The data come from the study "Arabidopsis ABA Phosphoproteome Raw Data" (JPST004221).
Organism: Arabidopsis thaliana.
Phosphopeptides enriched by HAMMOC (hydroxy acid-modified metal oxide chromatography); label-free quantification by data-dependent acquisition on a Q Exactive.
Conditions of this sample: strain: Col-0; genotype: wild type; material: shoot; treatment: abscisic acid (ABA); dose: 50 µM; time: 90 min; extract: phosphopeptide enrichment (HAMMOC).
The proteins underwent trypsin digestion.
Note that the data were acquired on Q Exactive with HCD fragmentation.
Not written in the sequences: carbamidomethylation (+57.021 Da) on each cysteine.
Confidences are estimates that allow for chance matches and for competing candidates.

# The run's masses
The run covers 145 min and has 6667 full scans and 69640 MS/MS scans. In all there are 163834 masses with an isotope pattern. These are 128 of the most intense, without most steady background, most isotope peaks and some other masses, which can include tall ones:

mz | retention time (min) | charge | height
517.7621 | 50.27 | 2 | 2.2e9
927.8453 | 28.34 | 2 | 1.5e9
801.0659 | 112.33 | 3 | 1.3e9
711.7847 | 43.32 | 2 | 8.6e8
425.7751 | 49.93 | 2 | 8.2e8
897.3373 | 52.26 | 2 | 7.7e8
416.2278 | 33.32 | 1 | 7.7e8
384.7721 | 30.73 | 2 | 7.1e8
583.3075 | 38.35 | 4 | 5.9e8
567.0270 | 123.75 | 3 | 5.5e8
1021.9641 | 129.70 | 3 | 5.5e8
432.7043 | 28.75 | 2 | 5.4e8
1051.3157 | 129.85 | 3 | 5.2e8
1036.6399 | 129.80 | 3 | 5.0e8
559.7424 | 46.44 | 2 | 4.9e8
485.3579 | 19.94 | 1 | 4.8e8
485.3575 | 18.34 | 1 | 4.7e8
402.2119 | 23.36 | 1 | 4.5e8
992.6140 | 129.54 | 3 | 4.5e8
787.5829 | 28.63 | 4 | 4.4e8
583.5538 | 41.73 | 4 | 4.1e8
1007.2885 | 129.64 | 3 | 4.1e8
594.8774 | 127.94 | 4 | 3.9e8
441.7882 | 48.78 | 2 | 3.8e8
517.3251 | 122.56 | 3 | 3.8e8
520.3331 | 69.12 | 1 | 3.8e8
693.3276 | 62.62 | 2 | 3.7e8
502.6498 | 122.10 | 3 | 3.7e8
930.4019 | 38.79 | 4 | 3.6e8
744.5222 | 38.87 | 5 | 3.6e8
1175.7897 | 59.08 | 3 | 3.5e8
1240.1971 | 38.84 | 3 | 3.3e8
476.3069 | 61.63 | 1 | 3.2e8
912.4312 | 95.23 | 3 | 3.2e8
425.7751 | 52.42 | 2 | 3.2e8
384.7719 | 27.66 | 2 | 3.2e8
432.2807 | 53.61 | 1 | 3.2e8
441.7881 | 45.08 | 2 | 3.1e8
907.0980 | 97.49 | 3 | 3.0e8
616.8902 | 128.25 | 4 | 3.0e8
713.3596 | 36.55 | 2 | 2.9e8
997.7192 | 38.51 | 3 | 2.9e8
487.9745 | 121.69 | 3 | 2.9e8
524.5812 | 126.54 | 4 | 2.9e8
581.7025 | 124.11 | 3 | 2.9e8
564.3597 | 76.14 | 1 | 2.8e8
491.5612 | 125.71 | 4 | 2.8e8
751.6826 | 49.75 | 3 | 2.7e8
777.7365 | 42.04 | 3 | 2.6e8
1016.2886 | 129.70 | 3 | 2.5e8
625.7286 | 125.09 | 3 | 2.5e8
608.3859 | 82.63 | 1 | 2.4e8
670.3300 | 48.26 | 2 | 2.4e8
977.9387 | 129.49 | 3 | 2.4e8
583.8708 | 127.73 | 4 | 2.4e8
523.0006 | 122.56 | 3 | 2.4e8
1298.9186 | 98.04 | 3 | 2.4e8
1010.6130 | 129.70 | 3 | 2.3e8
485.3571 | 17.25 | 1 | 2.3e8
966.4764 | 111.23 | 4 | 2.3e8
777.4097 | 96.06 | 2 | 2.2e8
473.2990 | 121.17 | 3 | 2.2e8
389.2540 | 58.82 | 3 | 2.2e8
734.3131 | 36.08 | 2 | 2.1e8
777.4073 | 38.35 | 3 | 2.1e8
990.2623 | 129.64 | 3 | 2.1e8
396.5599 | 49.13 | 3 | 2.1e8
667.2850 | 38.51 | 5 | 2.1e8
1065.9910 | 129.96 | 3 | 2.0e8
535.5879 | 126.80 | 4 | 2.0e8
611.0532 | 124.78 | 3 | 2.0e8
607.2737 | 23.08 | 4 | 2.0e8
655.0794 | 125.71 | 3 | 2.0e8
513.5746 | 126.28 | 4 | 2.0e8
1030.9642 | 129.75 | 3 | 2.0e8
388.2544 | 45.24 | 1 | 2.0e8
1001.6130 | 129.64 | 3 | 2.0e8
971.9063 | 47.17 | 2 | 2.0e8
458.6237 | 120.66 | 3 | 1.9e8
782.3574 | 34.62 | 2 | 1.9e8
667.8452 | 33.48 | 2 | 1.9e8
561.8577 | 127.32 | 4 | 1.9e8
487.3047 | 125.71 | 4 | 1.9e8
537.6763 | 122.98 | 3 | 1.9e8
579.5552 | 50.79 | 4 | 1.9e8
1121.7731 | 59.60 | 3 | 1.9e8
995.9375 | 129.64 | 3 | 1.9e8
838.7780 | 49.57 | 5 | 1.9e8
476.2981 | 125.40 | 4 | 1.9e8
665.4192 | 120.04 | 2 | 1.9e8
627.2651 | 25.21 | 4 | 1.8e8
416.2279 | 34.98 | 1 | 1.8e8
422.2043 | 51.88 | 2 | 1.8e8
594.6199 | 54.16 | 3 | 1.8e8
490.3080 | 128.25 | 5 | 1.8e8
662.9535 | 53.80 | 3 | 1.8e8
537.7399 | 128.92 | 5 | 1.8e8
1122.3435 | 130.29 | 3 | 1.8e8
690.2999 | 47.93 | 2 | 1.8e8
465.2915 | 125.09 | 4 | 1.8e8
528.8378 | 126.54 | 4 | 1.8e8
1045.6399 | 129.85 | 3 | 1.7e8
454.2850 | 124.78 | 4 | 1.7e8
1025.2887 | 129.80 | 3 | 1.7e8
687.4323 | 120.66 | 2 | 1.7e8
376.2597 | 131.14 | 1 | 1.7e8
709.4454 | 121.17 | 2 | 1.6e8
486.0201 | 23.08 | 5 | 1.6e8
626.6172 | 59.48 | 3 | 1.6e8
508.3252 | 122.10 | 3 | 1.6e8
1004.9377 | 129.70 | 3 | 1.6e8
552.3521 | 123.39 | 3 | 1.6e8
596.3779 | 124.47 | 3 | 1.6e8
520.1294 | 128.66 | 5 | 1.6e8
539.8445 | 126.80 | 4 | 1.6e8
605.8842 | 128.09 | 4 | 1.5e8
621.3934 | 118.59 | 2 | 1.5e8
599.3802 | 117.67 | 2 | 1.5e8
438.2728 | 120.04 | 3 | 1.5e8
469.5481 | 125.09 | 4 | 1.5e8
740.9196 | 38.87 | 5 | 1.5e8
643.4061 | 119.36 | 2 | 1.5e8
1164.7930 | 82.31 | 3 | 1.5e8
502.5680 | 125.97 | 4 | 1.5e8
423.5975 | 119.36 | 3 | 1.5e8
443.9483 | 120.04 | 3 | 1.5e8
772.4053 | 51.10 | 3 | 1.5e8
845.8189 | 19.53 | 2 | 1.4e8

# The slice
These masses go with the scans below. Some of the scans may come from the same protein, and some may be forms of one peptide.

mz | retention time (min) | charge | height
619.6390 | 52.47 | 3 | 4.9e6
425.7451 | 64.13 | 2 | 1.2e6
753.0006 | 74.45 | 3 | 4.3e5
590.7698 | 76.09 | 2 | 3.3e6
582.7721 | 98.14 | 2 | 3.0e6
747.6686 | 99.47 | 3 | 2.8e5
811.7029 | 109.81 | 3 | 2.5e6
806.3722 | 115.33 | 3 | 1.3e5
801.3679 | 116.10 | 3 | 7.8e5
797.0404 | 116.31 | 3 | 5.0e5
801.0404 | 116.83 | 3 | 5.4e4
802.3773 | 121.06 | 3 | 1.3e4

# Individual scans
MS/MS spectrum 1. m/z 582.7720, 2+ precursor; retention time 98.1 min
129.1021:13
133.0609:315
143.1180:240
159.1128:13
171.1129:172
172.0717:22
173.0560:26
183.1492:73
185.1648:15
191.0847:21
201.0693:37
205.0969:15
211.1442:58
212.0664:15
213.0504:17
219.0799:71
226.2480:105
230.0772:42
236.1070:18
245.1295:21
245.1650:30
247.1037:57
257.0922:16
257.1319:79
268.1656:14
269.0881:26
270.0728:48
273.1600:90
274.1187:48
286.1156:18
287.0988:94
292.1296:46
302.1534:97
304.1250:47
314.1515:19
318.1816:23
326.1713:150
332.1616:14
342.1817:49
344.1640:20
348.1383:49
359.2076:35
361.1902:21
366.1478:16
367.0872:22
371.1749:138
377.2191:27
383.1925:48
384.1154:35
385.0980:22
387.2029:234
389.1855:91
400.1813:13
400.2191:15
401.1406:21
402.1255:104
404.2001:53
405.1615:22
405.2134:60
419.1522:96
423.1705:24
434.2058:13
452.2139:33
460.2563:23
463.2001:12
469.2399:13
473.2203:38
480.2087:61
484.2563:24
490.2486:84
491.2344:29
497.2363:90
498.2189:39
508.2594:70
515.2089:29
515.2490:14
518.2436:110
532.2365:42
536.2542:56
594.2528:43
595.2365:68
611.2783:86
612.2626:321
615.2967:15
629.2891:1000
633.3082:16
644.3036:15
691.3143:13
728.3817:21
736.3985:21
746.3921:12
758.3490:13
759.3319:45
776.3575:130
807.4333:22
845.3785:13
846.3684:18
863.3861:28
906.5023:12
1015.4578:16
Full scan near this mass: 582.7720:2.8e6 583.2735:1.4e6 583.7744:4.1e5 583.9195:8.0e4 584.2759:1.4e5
Putative peptide: GLMSFPLDGNN [99%]
From: Beta carbonic anhydrase 1, chloroplastic (BCA1, P27140) (or a close relative)
Assigned peaks:
y1 133.0609
y2 247.1037
y3 304.1250
y4 419.1522
y5 532.2365
y6 629.2891
y7 776.3575
y8 863.3861
b2 171.1129
b3 302.1534
b4 389.1855
b5 536.2542
b6 633.3082
b7 746.3921
y2-NH3 230.0772
y3-H2O 286.1156
y3-NH3 287.0988
y4-H2O 401.1406
y4-NH3 402.1255
y5-NH3 515.2089
y6-H2O 611.2783
y6-NH3 612.2626
y7-H2O 758.3490
y7-NH3 759.3319
y8-H2O 845.3785
y8-NH3 846.3684
b4-H2O 371.1749
b5-H2O 518.2436
b6-H2O 615.2967
b7-H2O 728.3817
b10-NH3 1015.4578
a2 143.1180
a4 361.1902
a5 508.2594
internal-GN 172.0717
internal-DG 173.0560
internal-PL-CO 183.1492
internal-MS-CO 191.0847
internal-MS-H2O 201.0693
internal-PL 211.1442
internal-MS 219.0799
internal-LM 245.1295
internal-LMS-H2O 314.1515
internal-PLD 326.1713
internal-LMS 332.1616
internal-MSF-H2O 348.1383
internal-MSF 366.1478
internal-PLDG 383.1925
internal-LDGN 400.1813
internal-MSFP 463.2001
internal-PLDGN 497.2363

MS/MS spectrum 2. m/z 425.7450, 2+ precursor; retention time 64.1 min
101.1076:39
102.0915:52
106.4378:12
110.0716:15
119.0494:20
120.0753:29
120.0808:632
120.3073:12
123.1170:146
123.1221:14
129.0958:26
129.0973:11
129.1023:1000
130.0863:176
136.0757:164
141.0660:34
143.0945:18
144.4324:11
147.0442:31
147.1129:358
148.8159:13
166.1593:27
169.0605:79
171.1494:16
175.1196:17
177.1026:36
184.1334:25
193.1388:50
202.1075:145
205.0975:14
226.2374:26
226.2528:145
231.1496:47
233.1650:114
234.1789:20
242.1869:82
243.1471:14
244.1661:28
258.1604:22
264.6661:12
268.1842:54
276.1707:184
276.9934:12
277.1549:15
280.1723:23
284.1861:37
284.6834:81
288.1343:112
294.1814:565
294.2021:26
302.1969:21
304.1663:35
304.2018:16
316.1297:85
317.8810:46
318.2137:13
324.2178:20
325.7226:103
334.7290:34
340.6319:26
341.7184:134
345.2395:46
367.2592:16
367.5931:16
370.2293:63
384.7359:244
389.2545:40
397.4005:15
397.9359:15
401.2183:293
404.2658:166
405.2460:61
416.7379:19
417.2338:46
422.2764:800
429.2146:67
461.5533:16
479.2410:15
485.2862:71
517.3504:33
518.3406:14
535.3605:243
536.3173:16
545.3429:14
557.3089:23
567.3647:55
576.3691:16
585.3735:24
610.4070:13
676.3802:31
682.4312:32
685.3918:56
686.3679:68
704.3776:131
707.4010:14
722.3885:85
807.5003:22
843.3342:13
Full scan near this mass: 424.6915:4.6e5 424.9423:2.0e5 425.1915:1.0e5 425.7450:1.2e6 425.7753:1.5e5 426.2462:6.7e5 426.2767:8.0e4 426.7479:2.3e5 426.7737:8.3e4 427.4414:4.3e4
Putative peptide: [-17.0265]-QGFIKFK [99%]
From: Beta carbonic anhydrase 1, chloroplastic (BCA1, P27140)
Assigned peaks:
y1 147.1129
y2 294.1814
y3 422.2764
y4 535.3605
y4²⁺ 268.1842
y5 682.4312
y5²⁺ 341.7184
y6²⁺ 370.2293
b2 169.0605
b3 316.1297
b4 429.2146
b5 557.3089
b6 704.3776
y1-H2O 129.1023
y1-NH3 130.0863
y2-H2O 276.1707
y2-NH3 277.1549
y3-H2O 404.2658
y3-NH3 405.2460
y4-H2O 517.3504
b6-H2O 686.3679
a2 141.0660
a3 288.1343
a4 401.2183
a6 676.3802
prec-H2O²⁺ 416.7379
prec-NH3²⁺ 417.2338
internal-GF-CO 177.1026
internal-GF 205.0975
internal-IK 242.1869
internal-FIK 389.2545
imm. K 101.1076
imm. F 120.0808

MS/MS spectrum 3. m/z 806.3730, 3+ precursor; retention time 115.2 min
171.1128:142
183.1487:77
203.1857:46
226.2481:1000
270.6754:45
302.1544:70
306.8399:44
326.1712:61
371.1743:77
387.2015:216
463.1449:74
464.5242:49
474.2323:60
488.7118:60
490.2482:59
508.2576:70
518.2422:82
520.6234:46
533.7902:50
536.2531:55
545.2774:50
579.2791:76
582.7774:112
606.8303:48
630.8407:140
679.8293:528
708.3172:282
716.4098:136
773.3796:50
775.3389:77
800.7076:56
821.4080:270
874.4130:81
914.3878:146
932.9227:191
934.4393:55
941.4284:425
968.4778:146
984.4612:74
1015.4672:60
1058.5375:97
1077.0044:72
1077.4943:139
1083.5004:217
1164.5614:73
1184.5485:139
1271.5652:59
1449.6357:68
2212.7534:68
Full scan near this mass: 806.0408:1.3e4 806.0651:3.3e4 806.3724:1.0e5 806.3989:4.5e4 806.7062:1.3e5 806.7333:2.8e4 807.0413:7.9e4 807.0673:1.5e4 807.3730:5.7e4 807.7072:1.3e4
Compared with scan 1, the neutral mass is about 1252.57 Da heavier. Recurring here: scan 1's b2, b3 and b5.
Putative peptide: GLMSFPLDGNNSTDFIEDW[+31.9898]VK [85%]
From: Beta carbonic anhydrase 1, chloroplastic (BCA1, P27140) (or a close relative)
Assigned peaks:
y4 579.2791
y5 708.3172
y6 821.4080
y7 968.4778
y8 1083.5004
y9 1184.5485
y10 1271.5652
y16²⁺ 941.4284
b2 171.1128
b3 302.1544
b5 536.2531
b14 1449.6357
y16-NH3²⁺ 932.9227
b4-H2O 371.1743
b5-H2O 518.2422
b10-NH3 1015.4672
a5 508.2576
prec-NH3³⁺ 800.7076
internal-PLD 326.1712
internal-EDW[+31.9898] 463.1449

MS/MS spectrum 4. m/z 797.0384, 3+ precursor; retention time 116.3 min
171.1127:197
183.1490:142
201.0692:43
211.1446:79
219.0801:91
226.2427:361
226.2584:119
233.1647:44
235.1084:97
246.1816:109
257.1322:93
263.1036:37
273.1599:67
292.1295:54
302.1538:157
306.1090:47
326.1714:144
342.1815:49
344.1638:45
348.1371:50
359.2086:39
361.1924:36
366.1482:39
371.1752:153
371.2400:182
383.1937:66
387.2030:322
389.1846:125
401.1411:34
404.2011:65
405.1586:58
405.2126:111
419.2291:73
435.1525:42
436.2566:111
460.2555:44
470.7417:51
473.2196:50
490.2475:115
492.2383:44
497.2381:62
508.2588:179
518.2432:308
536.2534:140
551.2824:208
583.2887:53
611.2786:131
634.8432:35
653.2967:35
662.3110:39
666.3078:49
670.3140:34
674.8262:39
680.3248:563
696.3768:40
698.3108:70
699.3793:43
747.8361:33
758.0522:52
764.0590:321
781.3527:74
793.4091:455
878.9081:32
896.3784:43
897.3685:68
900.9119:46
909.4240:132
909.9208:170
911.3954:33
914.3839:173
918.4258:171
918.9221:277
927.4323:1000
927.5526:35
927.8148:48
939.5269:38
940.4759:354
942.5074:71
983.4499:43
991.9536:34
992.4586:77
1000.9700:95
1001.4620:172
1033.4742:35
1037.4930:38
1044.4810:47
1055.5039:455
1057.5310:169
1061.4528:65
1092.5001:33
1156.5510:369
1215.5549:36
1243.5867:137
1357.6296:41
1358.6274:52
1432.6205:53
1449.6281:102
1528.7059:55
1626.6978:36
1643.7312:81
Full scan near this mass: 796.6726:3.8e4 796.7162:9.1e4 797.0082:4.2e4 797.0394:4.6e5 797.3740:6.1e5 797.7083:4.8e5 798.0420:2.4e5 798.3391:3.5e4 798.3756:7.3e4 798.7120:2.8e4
Compared with scan 3, this peptide measures about 28.00 Da lighter. Recurring here: that scan's b2, b3, b5 and b14. Shifted by that mass: scan 3's y4 to 551.2824, y5 to 680.3248, y6 to 793.4091, y7 to 940.4759, y8 to 1055.5039.
Putative peptide: GLMSFPLDGNNSTDFIEDW[+3.9949]VK [90%]
From: Beta carbonic anhydrase 1, chloroplastic (BCA1, P27140) (or a close relative)
Assigned peaks:
y2 246.1816
y3 436.2566
y4 551.2824
y5 680.3248
y6 793.4091
y7 940.4759
y7²⁺ 470.7417
y8 1055.5039
y9 1156.5510
y10 1243.5867
y11 1357.6296
y13 1528.7059
y14 1643.7312
y15²⁺ 878.9081
y16²⁺ 927.4323
y17²⁺ 1000.9700
y18²⁺ 1044.4810
b2 171.1127
b3 302.1538
b4 389.1846
b5 536.2534
b14 1449.6281
y3-NH3 419.2291
y5-H2O 662.3110
y8-H2O 1037.4930
y11-H2O²⁺ 670.3140
y14-NH3 1626.6978
y16-NH3²⁺ 918.9221
y17-H2O²⁺ 991.9536
y17-NH3²⁺ 992.4586
b4-H2O 371.1752
b5-H2O 518.2432
b12-H2O 1215.5549
b14-NH3 1432.6205
a4 361.1924
a5 508.2588
internal-PL-CO 183.1490
internal-MS-H2O 201.0692
internal-PL 211.1446
internal-MS 219.0801
internal-SF 235.1084
internal-DF 263.1036
internal-DW[+3.9949] 306.1090
internal-PLD 326.1714
internal-MSF-H2O 348.1371
internal-MSF 366.1482
internal-PLDG 383.1937
internal-DGNN 401.1411
internal-EDW[+3.9949] 435.1525
internal-PLDGN 497.2381
internal-PLDGNN 611.2786
y11 isotope 1358.6274

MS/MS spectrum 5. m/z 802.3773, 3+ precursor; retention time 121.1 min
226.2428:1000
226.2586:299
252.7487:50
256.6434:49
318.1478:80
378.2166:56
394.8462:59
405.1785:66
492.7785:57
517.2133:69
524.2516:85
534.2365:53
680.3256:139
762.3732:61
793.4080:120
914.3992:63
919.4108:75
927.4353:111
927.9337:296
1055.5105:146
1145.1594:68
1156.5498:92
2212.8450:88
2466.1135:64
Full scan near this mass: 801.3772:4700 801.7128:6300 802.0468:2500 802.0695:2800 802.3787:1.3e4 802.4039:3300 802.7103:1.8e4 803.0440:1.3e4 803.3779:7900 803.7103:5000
Putative peptide: GLM[+15.9949]SFPLDGNNSTDFIEDW[+3.9949]VK [35%]
From: Beta carbonic anhydrase 1, chloroplastic (BCA1, P27140) (or a close relative), if the peptide is right
Assigned peaks:
y5 680.3256
y6 793.4080
y8 1055.5105
y9 1156.5498
y16²⁺ 927.4353
b3 318.1478
b4 405.1785
b7 762.3732
b5-H2O 534.2365

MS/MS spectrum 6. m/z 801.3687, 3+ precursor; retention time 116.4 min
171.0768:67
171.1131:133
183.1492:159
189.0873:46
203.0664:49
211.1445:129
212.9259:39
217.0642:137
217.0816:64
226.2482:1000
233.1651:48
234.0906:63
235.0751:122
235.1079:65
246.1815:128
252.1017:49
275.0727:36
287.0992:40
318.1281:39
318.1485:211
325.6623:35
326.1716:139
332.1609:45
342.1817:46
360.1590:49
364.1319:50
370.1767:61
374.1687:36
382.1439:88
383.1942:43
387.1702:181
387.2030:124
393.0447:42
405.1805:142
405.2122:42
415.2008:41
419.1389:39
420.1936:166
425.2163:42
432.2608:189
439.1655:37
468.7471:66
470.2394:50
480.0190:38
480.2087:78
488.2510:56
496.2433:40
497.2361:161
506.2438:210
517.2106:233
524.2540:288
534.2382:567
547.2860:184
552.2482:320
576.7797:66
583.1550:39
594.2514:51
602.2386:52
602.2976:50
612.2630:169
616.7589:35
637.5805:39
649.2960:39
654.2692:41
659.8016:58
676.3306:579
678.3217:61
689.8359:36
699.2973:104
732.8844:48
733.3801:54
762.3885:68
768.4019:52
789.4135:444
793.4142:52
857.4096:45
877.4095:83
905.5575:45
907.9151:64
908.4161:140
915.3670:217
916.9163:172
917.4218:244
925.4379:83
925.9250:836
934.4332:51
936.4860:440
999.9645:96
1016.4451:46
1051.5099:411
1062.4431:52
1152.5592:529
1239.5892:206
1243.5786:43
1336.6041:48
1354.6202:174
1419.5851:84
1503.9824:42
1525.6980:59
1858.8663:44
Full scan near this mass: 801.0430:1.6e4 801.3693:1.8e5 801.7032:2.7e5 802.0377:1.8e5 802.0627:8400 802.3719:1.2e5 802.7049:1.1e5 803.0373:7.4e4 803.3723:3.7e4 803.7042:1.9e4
Putative peptide: GLM[+15.9949]SFPLDGNN[+0.9840]STDFIEDWVK [85%]; or GLM[+15.9949]SFPLDGN[+0.9840]NSTDFIEDWVK [15%]
The doubt is over which residue is modified.
From: Beta carbonic anhydrase 1, chloroplastic (BCA1, P27140) (or a close relative)
Assigned peaks, taking the likeliest candidate:
y2 246.1815
y3 432.2608
y4 547.2860
y5 676.3306
y6 789.4135
y7 936.4860
y7²⁺ 468.7471
y8 1051.5099
y9 1152.5592
y9²⁺ 576.7797
y10 1239.5892
y11 1354.6202
y16²⁺ 925.9250
b2 171.1131
b3 318.1485
b4 405.1805
b5 552.2482
b6 649.2960
b7 762.3885
b8 877.4095
b9 934.4332
y11-H2O 1336.6041
y16-H2O²⁺ 916.9163
y16-NH3²⁺ 917.4218
b4-H2O 387.1702
b5-CH4SO 488.2510
b5-H2O 534.2382
a5 524.2540
internal-ST-H2O 171.0768
internal-PL-CO 183.1492
internal-ST 189.0873
internal-N[+0.9840]S 203.0664
internal-PL 211.1445
internal-M[+15.9949]S-H2O 217.0642
internal-TD 217.0816
internal-M[+15.9949]S 235.0751
internal-SF 235.1079
internal-DGN 287.0992
internal-PLD 326.1716
internal-SFP 332.1609
internal-M[+15.9949]SF-H2O 364.1319
internal-M[+15.9949]SF 382.1439
internal-PLDG 383.1942
internal-N[+0.9840]STD 419.1389
internal-PLDGN 497.2361
internal-PLDGNN[+0.9840] 612.2630

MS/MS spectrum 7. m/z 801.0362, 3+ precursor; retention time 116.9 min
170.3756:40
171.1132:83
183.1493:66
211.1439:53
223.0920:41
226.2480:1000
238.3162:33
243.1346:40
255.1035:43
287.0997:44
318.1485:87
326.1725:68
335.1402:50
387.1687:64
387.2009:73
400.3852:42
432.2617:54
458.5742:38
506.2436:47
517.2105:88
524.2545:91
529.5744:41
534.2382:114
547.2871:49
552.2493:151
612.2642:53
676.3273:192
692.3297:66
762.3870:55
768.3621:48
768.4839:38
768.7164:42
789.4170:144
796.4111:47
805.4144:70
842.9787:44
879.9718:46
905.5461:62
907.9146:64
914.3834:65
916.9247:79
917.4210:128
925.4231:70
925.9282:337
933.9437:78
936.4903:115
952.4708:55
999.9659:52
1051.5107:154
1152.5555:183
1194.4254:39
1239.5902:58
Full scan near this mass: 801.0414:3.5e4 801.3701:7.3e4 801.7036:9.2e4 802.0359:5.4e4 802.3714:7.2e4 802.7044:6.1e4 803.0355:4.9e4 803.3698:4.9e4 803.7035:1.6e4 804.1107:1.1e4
Against scan 6, this peptide measures about 1.00 Da lighter. Shared peaks include scan 6's y3, y4, y5, y6, y7, y8, y9 and y10.
Putative peptide: GLM[+15.9949]SFPLDGNNSTDFIEDWVK [99%]
From: Beta carbonic anhydrase 1, chloroplastic (BCA1, P27140) (or a close relative)
Assigned peaks:
y3 432.2617
y4 547.2871
y5 676.3273
y6 789.4170
y7 936.4903
y8 1051.5107
y9 1152.5555
y10 1239.5902
b2 171.1132
b3 318.1485
b5 552.2493
b7 762.3870
y16-NH3²⁺ 916.9247
b4-H2O 387.1687
b5-H2O 534.2382
a5 524.2545
internal-DGN 287.0997
internal-PLD 326.1725
y16-NH3²⁺ isotope 917.4210

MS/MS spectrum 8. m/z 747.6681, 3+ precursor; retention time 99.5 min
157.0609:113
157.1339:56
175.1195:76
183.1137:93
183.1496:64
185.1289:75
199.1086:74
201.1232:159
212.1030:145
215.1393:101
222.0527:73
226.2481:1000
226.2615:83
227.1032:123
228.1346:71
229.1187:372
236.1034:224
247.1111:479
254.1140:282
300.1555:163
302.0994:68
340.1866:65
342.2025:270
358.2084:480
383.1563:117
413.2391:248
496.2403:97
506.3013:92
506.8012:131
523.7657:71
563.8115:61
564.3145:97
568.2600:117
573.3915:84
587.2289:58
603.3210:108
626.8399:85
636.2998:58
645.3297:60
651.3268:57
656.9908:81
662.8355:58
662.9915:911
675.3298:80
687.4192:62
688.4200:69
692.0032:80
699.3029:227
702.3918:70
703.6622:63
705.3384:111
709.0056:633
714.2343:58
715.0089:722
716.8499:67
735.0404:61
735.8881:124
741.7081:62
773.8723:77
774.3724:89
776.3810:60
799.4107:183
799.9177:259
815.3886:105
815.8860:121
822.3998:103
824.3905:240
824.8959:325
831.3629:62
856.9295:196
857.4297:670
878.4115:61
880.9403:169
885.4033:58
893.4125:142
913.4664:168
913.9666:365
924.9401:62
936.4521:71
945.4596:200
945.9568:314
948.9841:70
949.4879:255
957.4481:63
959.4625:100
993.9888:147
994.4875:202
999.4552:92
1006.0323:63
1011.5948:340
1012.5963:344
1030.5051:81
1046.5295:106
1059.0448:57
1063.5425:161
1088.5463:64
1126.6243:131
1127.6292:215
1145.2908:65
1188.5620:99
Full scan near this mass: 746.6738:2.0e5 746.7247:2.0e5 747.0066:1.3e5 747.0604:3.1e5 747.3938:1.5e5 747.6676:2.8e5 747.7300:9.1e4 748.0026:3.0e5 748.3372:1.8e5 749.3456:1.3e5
Putative peptide: S[+79.9663]SPELTNMLSAAHSVYDPNK [55%]; or SS[+79.9663]PELTNMLSAAHSVYDPNK [45%]
The doubt is over which residue is modified.
From: hypothetical protein (AT9943_LOCUS14718, A0A7G2EZS6)
Assigned peaks, taking the likeliest candidate:
y3 358.2084
y5 636.2998
y7 822.3998
y8 959.4625
y9 1030.5051
y11 1188.5620
y12²⁺ 651.3268
y13²⁺ 716.8499
y14²⁺ 773.8723
y15²⁺ 824.3905
y16²⁺ 880.9403
y17²⁺ 945.4596
y18²⁺ 993.9888
y18³⁺ 662.9915
y19³⁺ 692.0032
y15-H2O²⁺ 815.3886
y15-NH3²⁺ 815.8860
y17-H2O²⁺ 936.4521
b2-H3PO4 157.0609
b3-H3PO4 254.1140
b4-H3PO4 383.1563
b5-H3PO4 496.2403
b17-H3PO4²⁺ 893.4125
prec-H3PO4³⁺ 715.0089
internal-PEL 340.1866
y14²⁺ isotope 774.3724
y15²⁺ isotope 824.8959
y17²⁺ isotope 945.9568
y18²⁺ isotope 994.4875

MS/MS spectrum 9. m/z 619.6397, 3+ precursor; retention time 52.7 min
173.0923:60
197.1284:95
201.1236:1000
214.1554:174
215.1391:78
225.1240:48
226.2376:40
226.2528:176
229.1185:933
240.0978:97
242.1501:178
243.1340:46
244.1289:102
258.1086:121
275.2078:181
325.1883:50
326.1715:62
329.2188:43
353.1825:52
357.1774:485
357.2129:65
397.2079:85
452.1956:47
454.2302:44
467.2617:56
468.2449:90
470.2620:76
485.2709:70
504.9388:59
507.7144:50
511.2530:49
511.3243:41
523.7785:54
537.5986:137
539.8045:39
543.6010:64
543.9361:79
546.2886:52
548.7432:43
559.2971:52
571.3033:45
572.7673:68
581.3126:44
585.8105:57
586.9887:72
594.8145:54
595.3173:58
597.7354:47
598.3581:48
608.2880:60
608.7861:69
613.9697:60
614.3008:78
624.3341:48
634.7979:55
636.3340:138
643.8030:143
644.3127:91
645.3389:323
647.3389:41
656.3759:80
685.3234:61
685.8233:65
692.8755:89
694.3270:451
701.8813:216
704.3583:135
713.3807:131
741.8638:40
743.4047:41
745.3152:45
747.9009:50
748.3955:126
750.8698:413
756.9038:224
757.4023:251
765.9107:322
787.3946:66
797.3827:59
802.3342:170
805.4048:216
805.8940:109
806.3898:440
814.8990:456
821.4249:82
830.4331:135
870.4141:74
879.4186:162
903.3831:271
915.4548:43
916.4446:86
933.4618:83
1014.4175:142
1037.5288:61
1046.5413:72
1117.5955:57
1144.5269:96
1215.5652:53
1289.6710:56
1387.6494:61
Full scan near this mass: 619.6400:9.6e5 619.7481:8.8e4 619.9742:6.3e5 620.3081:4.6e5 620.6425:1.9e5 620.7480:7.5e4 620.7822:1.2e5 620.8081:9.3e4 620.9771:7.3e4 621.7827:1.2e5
Putative peptide: VEQITAALQTGTSS[+79.9663]DKK [55%]; or VEQITAALQTGTS[+79.9663]SDKK [35%]; or VEQITAALQTGT[+79.9663]SSDKK [5%]
The doubt is over which residue is modified.
From: Beta carbonic anhydrase 1, chloroplastic (BCA1, P27140)
Assigned peaks, taking the likeliest candidate:
y2 275.2078
y6 745.3152
y7 802.3342
y8 903.3831
y8²⁺ 452.1956
y10 1144.5269
y10²⁺ 572.7673
y11 1215.5652
y11²⁺ 608.2880
y12²⁺ 643.8030
y13 1387.6494
y13²⁺ 694.3270
y14²⁺ 750.8698
y15²⁺ 814.8990
y15³⁺ 543.6010
y16²⁺ 879.4186
b2 229.1185
b3 357.1774
b4 470.2620
b5 571.3033
b7 713.3807
y5-H3PO4 546.2886
y6-H3PO4 647.3389
y7-H3PO4 704.3583
y8-H3PO4 805.4048
y9-H3PO4 933.4618
y9-NH3 1014.4175
y9-NH3²⁺ 507.7144
y10-H3PO4 1046.5413
y10-H3PO4²⁺ 523.7785
y11-H3PO4 1117.5955
y11-H3PO4²⁺ 559.2971
y12-H3PO4²⁺ 594.8145
y12-H2O²⁺ 634.7979
y13-H3PO4 1289.6710
y13-H3PO4²⁺ 645.3389
y13-H2O²⁺ 685.3234
y14-H3PO4²⁺ 701.8813
y14-H2O²⁺ 741.8638
y15-H3PO4²⁺ 765.9107
y15-H2O²⁺ 805.8940
y15-NH3²⁺ 806.3898
y16-H3PO4²⁺ 830.4331
y16-H2O²⁺ 870.4141
b6-H2O 624.3341
a2 201.1236
prec-NH3³⁺ 613.9697
internal-TA 173.0923
internal-IT-H2O 197.1284
internal-QI-CO 214.1554
internal-IT 215.1391
internal-EQ-H2O 240.0978
internal-QI 242.1501
internal-DK 244.1289
internal-EQ 258.1086
internal-ITAA 357.2129
y15³⁺ isotope 543.9361
y12-H3PO4²⁺ isotope 595.3173
y11²⁺ isotope 608.7861
prec-NH3³⁺ isotope 614.3008
y13-H2O²⁺ isotope 685.8233

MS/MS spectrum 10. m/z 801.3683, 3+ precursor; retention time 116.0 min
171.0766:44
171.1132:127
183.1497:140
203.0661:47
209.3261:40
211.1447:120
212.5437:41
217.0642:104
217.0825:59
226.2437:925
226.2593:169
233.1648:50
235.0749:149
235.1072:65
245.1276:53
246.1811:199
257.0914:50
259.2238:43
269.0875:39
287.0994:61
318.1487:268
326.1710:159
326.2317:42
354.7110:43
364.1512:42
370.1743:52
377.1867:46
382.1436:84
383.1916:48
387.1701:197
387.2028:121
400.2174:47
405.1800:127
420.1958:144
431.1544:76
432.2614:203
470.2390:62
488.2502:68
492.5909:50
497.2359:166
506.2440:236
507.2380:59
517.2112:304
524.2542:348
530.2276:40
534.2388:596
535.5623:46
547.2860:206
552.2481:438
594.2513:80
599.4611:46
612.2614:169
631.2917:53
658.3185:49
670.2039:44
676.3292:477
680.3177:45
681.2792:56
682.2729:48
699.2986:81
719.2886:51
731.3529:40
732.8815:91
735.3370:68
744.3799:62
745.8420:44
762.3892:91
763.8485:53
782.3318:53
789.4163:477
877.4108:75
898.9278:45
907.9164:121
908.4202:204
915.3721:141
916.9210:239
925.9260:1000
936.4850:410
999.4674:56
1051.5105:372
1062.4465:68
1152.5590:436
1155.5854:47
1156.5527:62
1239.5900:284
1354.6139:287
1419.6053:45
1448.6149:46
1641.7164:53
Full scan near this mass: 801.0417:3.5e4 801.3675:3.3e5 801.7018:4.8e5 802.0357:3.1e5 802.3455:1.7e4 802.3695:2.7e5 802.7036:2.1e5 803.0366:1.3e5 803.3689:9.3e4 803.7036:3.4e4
The same precursor as scan 6 and at about the same time. The peaks in common include scan 6's y5, y6, y7, y8, y9, y10, y11 and y16²⁺.
Putative peptide: GLM[+15.9949]SFPLDGNN[+0.9840]STDFIEDWVK [80%]; or GLM[+15.9949]SFPLDGN[+0.9840]NSTDFIEDWVK [15%]
The doubt is over which residue is modified.
From: Beta carbonic anhydrase 1, chloroplastic (BCA1, P27140) (or a close relative)
Assigned peaks, taking the likeliest candidate:
y2 246.1811
y3 432.2614
y4 547.2860
y5 676.3292
y6 789.4163
y7 936.4850
y8 1051.5105
y9 1152.5590
y10 1239.5900
y11 1354.6139
y16²⁺ 925.9260
y17²⁺ 999.4674
b2 171.1132
b3 318.1487
b4 405.1800
b5 552.2481
b7 762.3892
b8 877.4108
y5-H2O 658.3185
y16-H2O²⁺ 916.9210
b4-H2O 387.1701
b5-CH4SO 488.2502
b5-H2O 534.2388
b6-H2O 631.2917
b7-H2O 744.3799
b14-H2O 1448.6149
a4 377.1867
a5 524.2542
internal-PL-CO 183.1497
internal-N[+0.9840]S 203.0661
internal-PL 211.1447
internal-M[+15.9949]S-H2O 217.0642
internal-TD 217.0825
internal-M[+15.9949]S 235.0749
internal-SF 235.1072
internal-FP 245.1276
internal-DGN 287.0994
internal-PLD 326.1710
internal-TDF 364.1512
internal-M[+15.9949]SF 382.1436
internal-PLDG 383.1916
internal-EDW 431.1544
internal-PLDGN 497.2359
internal-EDWV 530.2276
internal-PLDGNN[+0.9840] 612.2614

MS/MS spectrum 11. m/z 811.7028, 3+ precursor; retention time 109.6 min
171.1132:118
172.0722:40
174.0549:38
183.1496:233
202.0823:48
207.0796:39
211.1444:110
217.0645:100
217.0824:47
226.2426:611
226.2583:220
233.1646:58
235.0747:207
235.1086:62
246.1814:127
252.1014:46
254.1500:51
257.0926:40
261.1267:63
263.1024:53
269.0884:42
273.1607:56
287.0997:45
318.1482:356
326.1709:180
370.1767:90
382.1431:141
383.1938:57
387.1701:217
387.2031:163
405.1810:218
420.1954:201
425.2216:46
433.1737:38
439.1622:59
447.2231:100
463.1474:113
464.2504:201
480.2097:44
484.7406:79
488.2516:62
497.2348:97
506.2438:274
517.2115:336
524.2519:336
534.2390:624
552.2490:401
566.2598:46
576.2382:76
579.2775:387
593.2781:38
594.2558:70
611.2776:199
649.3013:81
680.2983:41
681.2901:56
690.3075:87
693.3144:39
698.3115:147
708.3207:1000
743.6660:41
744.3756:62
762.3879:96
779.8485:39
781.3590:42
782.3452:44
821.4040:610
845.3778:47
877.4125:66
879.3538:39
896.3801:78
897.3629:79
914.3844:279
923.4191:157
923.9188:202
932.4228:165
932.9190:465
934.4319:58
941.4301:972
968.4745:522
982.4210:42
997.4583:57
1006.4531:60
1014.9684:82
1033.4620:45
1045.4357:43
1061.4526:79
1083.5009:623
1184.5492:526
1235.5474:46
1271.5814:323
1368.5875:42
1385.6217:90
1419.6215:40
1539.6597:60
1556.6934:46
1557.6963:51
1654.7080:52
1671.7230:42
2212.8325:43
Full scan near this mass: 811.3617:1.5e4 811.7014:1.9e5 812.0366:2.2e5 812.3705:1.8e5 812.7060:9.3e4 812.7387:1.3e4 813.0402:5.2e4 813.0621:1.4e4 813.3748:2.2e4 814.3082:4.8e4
Relative to scan 3, this peptide measures about 15.99 Da heavier. Recurring here: scan 3's y4, y5, y6, y7, y8, y9, y10 and y16²⁺. Moved by the same mass: scan 3's b3 to 318.1482, b5 to 552.2490.
Putative peptide: GLM[+15.9949]SFPLDGNNSTDFIEDW[+31.9898]VK [90%]
From: Beta carbonic anhydrase 1, chloroplastic (BCA1, P27140) (or a close relative)
Assigned peaks:
y2 246.1814
y3 464.2504
y4 579.2775
y5 708.3207
y6 821.4040
y7 968.4745
y7²⁺ 484.7406
y8 1083.5009
y9 1184.5492
y10 1271.5814
y11 1385.6217
y11²⁺ 693.3144
y13 1556.6934
y14 1671.7230
y16²⁺ 941.4301
y17²⁺ 1014.9684
b2 171.1132
b3 318.1482
b4 405.1810
b5 552.2490
b6 649.3013
b7 762.3879
b8 877.4125
b9 934.4319
y3-NH3 447.2231
y5-H2O 690.3075
y11-NH3 1368.5875
y13-NH3 1539.6597
y16-H2O²⁺ 932.4228
y16-NH3²⁺ 932.9190
y17-NH3²⁺ 1006.4531
b3-CH4SO 254.1500
b4-H2O 387.1701
b5-CH4SO 488.2516
b5-H2O 534.2390
b7-H2O 744.3756
a5 524.2519
internal-GN 172.0722
internal-PL-CO 183.1496
internal-NS 202.0823
internal-M[+15.9949]S-CO 207.0796
internal-PL 211.1444
internal-M[+15.9949]S-H2O 217.0645
internal-TD 217.0824
internal-M[+15.9949]S 235.0747
internal-SF 235.1086
internal-LM[+15.9949] 261.1267
internal-DF 263.1024
internal-DGN 287.0997
internal-PLD 326.1709
internal-M[+15.9949]SF 382.1431
internal-PLDG 383.1938
internal-DW[+31.9898]V 433.1737
internal-EDW[+31.9898] 463.1474
internal-PLDGN 497.2348
internal-PLDGNN 611.2776
y13 isotope 1557.6963

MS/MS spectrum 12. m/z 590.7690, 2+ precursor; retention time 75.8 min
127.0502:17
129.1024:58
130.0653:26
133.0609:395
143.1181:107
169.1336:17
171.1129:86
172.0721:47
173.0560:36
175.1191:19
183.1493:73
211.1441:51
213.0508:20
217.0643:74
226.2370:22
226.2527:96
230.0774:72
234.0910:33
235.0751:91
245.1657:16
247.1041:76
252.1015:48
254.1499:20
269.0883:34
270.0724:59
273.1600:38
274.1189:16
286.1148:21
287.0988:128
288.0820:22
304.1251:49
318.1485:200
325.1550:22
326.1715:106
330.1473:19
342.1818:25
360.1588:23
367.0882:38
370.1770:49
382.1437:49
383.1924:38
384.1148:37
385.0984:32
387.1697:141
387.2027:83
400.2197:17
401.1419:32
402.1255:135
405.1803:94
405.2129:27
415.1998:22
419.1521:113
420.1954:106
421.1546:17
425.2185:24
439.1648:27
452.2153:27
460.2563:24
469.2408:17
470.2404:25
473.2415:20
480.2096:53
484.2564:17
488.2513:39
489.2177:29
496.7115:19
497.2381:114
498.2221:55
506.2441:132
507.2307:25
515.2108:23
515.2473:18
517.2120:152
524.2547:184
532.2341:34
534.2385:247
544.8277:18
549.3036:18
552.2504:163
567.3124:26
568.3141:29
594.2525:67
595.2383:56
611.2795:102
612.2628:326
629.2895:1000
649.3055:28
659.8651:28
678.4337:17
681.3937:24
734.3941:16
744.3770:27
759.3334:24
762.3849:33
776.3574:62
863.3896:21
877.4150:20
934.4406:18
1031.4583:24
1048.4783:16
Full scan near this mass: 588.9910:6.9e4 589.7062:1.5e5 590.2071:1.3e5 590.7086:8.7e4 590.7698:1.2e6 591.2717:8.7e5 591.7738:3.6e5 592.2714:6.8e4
Against scan 1, this peptide measures about 15.99 Da heavier. Recurring here: that scan's y1, y2, y3, y4, y5, y6, y7 and y8. Moved by the same mass: scan 1's b3 to 318.1485, b4 to 405.1803, b5 to 552.2504, b6 to 649.3055, b7 to 762.3849.
Putative peptide: GLM[+15.9949]SFPLDGNN [99%]
From: Beta carbonic anhydrase 1, chloroplastic (BCA1, P27140) (or a close relative)
Assigned peaks:
y1 133.0609
y2 247.1041
y3 304.1251
y4 419.1521
y5 532.2341
y6 629.2895
y7 776.3574
y8 863.3896
b2 171.1129
b3 318.1485
b4 405.1803
b5 552.2504
b6 649.3055
b7 762.3849
b8 877.4150
b9 934.4406
b10 1048.4783
y2-NH3 230.0774
y3-H2O 286.1148
y3-NH3 287.0988
y4-H2O 401.1419
y4-NH3 402.1255
y5-NH3 515.2108
y6-H2O 611.2795
y6-NH3 612.2628
y7-NH3 759.3334
b3-CH4SO 254.1499
b4-H2O 387.1697
b5-CH4SO 488.2513
b5-H2O 534.2385
b7-H2O 744.3770
b10-NH3 1031.4583
a2 143.1181
a5 524.2547
a7 734.3941
internal-GN 172.0721
internal-DG 173.0560
internal-PL-CO 183.1493
internal-PL 211.1441
internal-M[+15.9949]S-H2O 217.0643
internal-M[+15.9949]S 235.0751
internal-PLD 326.1715
internal-M[+15.9949]SF 382.1437
internal-PLDG 383.1924
internal-FPLD 473.2415
internal-PLDGN 497.2381

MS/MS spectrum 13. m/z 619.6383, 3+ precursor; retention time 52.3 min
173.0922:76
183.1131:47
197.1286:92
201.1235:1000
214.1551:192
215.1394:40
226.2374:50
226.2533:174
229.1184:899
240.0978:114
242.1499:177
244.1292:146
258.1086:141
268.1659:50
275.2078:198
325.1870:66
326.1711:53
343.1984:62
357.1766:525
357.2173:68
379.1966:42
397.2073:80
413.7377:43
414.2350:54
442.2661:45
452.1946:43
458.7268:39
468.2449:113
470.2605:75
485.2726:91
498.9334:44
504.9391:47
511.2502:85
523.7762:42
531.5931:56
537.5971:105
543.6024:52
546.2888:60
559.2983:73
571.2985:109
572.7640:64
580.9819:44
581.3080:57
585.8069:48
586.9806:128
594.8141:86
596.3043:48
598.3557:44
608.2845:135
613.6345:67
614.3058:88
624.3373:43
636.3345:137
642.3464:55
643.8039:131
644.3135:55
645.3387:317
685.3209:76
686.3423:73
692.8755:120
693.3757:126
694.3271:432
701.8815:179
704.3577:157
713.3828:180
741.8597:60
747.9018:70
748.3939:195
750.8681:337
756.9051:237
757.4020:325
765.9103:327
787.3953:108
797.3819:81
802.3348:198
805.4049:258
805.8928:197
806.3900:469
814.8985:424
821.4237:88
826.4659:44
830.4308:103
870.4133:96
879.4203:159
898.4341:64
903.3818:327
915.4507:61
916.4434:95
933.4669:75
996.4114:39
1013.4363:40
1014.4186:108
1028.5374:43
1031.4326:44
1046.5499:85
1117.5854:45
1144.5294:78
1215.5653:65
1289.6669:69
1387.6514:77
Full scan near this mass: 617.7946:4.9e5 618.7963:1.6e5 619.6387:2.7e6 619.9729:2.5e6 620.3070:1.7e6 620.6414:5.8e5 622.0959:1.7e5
Putative peptide: VEQITAALQTGTS[+79.9663]SDKK [50%]; or VEQITAALQTGTSS[+79.9663]DKK [45%]; or VEQITAALQTGT[+79.9663]SSDKK [5%]
The doubt is over which residue is modified.
From: Beta carbonic anhydrase 1, chloroplastic (BCA1, P27140)
Assigned peaks, taking the likeliest candidate:
y2 275.2078
y7 802.3348
y8 903.3818
y8²⁺ 452.1946
y9 1031.4326
y10 1144.5294
y10²⁺ 572.7640
y11 1215.5653
y11²⁺ 608.2845
y12²⁺ 643.8039
y13 1387.6514
y13²⁺ 694.3271
y14²⁺ 750.8681
y15²⁺ 814.8985
y15³⁺ 543.6024
y16²⁺ 879.4203
b2 229.1184
b3 357.1766
b4 470.2605
b6 642.3464
b7 713.3828
b8 826.4659
y5-H3PO4 546.2888
y7-H3PO4 704.3577
y8-H3PO4 805.4049
y9-H3PO4 933.4669
y9-H2O 1013.4363
y9-NH3 1014.4186
y10-H3PO4 1046.5499
y10-H3PO4²⁺ 523.7762
y11-H3PO4 1117.5854
y11-H3PO4²⁺ 559.2983
y12-H3PO4²⁺ 594.8141
y13-H3PO4 1289.6669
y13-H3PO4²⁺ 645.3387
y13-H2O²⁺ 685.3209
y14-H3PO4²⁺ 701.8815
y14-H2O²⁺ 741.8597
y15-H3PO4²⁺ 765.9103
y15-H2O²⁺ 805.8928
y15-NH3²⁺ 806.3900
y16-H3PO4²⁺ 830.4308
y16-H2O²⁺ 870.4133
b6-H2O 624.3373
a2 201.1235
a4 442.2661
prec-H3PO4³⁺ 586.9806
prec-H2O³⁺ 613.6345
internal-TA 173.0922
internal-IT-H2O 197.1286
internal-QI-CO 214.1551
internal-IT 215.1394
internal-EQ-H2O 240.0978
internal-QI 242.1499
internal-DK 244.1292
internal-EQ 258.1086
internal-QIT-H2O 325.1870
internal-QIT 343.1984
internal-QITA 414.2350

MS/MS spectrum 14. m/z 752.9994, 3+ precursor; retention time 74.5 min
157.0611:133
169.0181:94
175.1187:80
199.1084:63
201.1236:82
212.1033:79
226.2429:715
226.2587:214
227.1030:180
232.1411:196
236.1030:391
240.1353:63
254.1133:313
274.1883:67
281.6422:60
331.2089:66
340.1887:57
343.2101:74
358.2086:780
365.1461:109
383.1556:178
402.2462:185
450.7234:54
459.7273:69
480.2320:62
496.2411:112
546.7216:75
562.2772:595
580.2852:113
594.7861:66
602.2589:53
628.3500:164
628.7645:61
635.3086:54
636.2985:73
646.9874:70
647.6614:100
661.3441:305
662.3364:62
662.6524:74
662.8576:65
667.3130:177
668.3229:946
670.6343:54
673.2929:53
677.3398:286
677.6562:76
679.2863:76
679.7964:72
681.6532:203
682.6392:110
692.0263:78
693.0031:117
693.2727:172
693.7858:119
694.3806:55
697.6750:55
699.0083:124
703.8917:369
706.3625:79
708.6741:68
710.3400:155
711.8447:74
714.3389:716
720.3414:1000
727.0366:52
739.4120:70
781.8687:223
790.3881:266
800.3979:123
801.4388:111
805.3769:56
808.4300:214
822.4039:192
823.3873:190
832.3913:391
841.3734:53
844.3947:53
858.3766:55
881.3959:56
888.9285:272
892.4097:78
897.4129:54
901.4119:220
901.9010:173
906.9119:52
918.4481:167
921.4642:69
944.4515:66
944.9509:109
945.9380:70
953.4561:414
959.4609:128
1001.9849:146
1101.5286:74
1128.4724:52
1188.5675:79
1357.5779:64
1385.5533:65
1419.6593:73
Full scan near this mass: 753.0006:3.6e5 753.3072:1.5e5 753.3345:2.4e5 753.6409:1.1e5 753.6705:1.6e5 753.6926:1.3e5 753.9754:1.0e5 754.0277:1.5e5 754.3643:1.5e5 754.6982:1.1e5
Putative peptide: S[+79.9663]SPELTNM[+15.9949]LSAAHSVYDPNK [60%]; or SS[+79.9663]PELTNM[+15.9949]LSAAHSVYDPNK [40%]
The doubt is over which residue is modified.
From: hypothetical protein (AT9943_LOCUS14718, A0A7G2EZS6)
Assigned peaks, taking the likeliest candidate:
y3 358.2086
y5 636.2985
y7 822.4039
y8 959.4609
y8²⁺ 480.2320
y10 1101.5286
y11 1188.5675
y11²⁺ 594.7861
y14²⁺ 781.8687
y15²⁺ 832.3913
y16²⁺ 888.9285
y17²⁺ 953.4561
y18²⁺ 1001.9849
y18³⁺ 668.3229
y7-NH3 805.3769
y15-H2O²⁺ 823.3873
y17-H2O²⁺ 944.4515
y17-NH3²⁺ 944.9509
b2-H3PO4 157.0611
b3-H3PO4 254.1133
b4-H3PO4 383.1556
b5-H3PO4 496.2411
b8-H3PO4 858.3766
b17-H3PO4²⁺ 901.4119
prec-H3PO4³⁺ 720.3414
internal-PEL 340.1887

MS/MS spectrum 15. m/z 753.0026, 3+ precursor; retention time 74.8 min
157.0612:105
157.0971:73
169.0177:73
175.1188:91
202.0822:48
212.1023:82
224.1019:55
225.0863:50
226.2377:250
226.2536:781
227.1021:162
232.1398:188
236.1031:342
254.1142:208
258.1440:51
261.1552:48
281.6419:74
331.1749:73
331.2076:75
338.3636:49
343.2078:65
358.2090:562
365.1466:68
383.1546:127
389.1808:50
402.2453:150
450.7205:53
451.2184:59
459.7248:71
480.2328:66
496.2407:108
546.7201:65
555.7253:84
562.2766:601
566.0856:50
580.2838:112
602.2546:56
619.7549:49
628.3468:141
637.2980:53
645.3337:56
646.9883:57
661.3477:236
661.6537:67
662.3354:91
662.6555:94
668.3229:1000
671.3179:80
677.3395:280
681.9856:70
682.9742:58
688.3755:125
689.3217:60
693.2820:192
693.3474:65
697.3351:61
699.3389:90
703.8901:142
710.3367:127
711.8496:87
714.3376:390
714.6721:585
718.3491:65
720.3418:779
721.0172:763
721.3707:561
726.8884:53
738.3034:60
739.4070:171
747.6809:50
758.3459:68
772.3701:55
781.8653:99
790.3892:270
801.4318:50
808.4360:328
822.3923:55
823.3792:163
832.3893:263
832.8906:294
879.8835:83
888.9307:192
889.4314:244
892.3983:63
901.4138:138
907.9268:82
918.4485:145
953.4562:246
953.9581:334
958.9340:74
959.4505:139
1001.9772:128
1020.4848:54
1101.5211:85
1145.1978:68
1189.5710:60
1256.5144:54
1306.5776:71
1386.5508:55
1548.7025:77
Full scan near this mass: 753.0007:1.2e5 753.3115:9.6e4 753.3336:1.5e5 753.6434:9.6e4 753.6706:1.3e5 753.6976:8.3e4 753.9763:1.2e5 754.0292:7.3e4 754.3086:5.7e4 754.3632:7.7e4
Putative peptide: S[+79.9663]SPELTNM[+15.9949]LSAAHSVYDPNK [55%]; or SS[+79.9663]PELTNM[+15.9949]LSAAHSVYDPNK [45%]
The doubt is over which residue is modified.
From: hypothetical protein (AT9943_LOCUS14718, A0A7G2EZS6)
Assigned peaks, taking the likeliest candidate:
y2 261.1552
y3 358.2090
y7 822.3923
y8 959.4505
y8²⁺ 480.2328
y10 1101.5211
y14²⁺ 781.8653
y15²⁺ 832.3893
y16²⁺ 888.9307
y17²⁺ 953.4562
y18²⁺ 1001.9772
y18³⁺ 668.3229
y19³⁺ 697.3351
y6-NH3 718.3491
y15-H2O²⁺ 823.3792
b2-H3PO4 157.0612
b3-H3PO4 254.1142
b4-H3PO4 383.1546
b5-H3PO4 496.2407
b17-H3PO4²⁺ 901.4138
prec-H3PO4³⁺ 720.3418
y15²⁺ isotope 832.8906
y16²⁺ isotope 889.4314
y17²⁺ isotope 953.9581

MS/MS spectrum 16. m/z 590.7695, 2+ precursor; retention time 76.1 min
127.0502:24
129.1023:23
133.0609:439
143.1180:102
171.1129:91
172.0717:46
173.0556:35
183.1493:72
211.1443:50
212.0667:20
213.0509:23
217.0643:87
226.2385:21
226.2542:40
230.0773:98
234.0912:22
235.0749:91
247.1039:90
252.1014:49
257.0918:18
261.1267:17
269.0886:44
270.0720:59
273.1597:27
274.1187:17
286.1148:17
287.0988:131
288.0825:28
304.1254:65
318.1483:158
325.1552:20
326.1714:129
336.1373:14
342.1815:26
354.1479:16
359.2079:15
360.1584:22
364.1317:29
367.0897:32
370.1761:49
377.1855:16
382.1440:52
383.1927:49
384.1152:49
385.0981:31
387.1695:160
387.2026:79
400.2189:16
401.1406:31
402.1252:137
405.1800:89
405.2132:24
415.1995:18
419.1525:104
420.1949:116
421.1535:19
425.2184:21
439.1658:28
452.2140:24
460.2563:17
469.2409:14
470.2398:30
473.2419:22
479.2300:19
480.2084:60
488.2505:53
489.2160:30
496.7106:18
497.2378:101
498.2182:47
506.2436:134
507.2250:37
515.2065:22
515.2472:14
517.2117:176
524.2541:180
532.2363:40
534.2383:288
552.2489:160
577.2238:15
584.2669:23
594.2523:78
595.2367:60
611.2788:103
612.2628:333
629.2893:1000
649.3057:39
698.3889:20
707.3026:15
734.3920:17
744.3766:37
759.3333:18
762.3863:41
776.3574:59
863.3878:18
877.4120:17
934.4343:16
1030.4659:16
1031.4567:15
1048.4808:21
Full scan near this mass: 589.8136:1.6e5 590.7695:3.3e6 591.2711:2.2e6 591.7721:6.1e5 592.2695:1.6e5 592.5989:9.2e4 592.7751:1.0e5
Same precursor as scan 12 and at about the same time. The peaks in common include that scan's y1, y2, y3, y4, y5, y6, y7 and y8.
Putative peptide: GLM[+15.9949]SFPLDGNN [99%]
From: Beta carbonic anhydrase 1, chloroplastic (BCA1, P27140) (or a close relative)
Assigned peaks:
y1 133.0609
y2 247.1039
y3 304.1254
y4 419.1525
y5 532.2363
y6 629.2893
y7 776.3574
y8 863.3878
b2 171.1129
b3 318.1483
b4 405.1800
b5 552.2489
b6 649.3057
b7 762.3863
b8 877.4120
b9 934.4343
b10 1048.4808
y2-NH3 230.0773
y3-H2O 286.1148
y3-NH3 287.0988
y4-H2O 401.1406
y4-NH3 402.1252
y5-NH3 515.2065
y6-H2O 611.2788
y6-NH3 612.2628
y7-NH3 759.3333
b4-H2O 387.1695
b5-CH4SO 488.2505
b5-H2O 534.2383
b7-CH4SO 698.3889
b7-H2O 744.3766
b10-H2O 1030.4659
b10-NH3 1031.4567
a2 143.1180
a4 377.1855
a5 524.2541
a7 734.3920
internal-GN 172.0717
internal-DG 173.0556
internal-PL-CO 183.1493
internal-PL 211.1443
internal-M[+15.9949]S-H2O 217.0643
internal-M[+15.9949]S 235.0749
internal-LM[+15.9949] 261.1267
internal-PLD 326.1714
internal-M[+15.9949]SF-H2O 364.1317
internal-M[+15.9949]SF 382.1440
internal-PLDG 383.1927
internal-FPLD 473.2419
internal-PLDGN 497.2378

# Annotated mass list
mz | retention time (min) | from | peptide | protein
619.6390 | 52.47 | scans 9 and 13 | VEQITAALQTGTSS[+79.9663]DKK (site uncertain) | BCA1
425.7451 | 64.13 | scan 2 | [-17.0265]-QGFIKFK | BCA1
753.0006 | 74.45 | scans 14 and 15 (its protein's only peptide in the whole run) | S[+79.9663]SPELTNM[+15.9949]LSAAHSVYDPNK (site uncertain) | hypothetical protein (A0A7G2EZS6) (rests on one peptide)
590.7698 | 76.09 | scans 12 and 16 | GLM[+15.9949]SFPLDGNN | BCA1 (or a close relative)
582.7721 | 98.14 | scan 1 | GLMSFPLDGNN | BCA1 (or a close relative)
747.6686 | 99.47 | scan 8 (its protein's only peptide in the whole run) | S[+79.9663]SPELTNMLSAAHSVYDPNK (site uncertain) | hypothetical protein (A0A7G2EZS6) (rests on one peptide)
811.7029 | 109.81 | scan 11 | GLM[+15.9949]SFPLDGNNSTDFIEDW[+31.9898]VK | BCA1 (or a close relative)
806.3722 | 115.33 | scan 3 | GLMSFPLDGNNSTDFIEDW[+31.9898]VK | BCA1 (or a close relative)
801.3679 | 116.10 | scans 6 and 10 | GLM[+15.9949]SFPLDGNN[+0.9840]STDFIEDWVK (site uncertain) | BCA1 (or a close relative)
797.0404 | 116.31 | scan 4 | GLMSFPLDGNNSTDFIEDW[+3.9949]VK | BCA1 (or a close relative)
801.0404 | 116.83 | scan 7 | GLM[+15.9949]SFPLDGNNSTDFIEDWVK | BCA1 (or a close relative)
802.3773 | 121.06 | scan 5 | GLM[+15.9949]SFPLDGNNSTDFIEDW[+3.9949]VK (only a guess) | BCA1 (or a close relative), if the peptide is right

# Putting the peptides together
- Scans 1, 2, 3, 4, 6, 7, 9, 10, 11, 12, 13 and 16: 4 peptides of Beta carbonic anhydrase 1, chloroplastic (BCA1, P27140). These scans cover residues 108-124, 134-140 and 235-255 of its 347 residues. 2 of the peptides could also come from a close relative. Scan 5 may belong here too.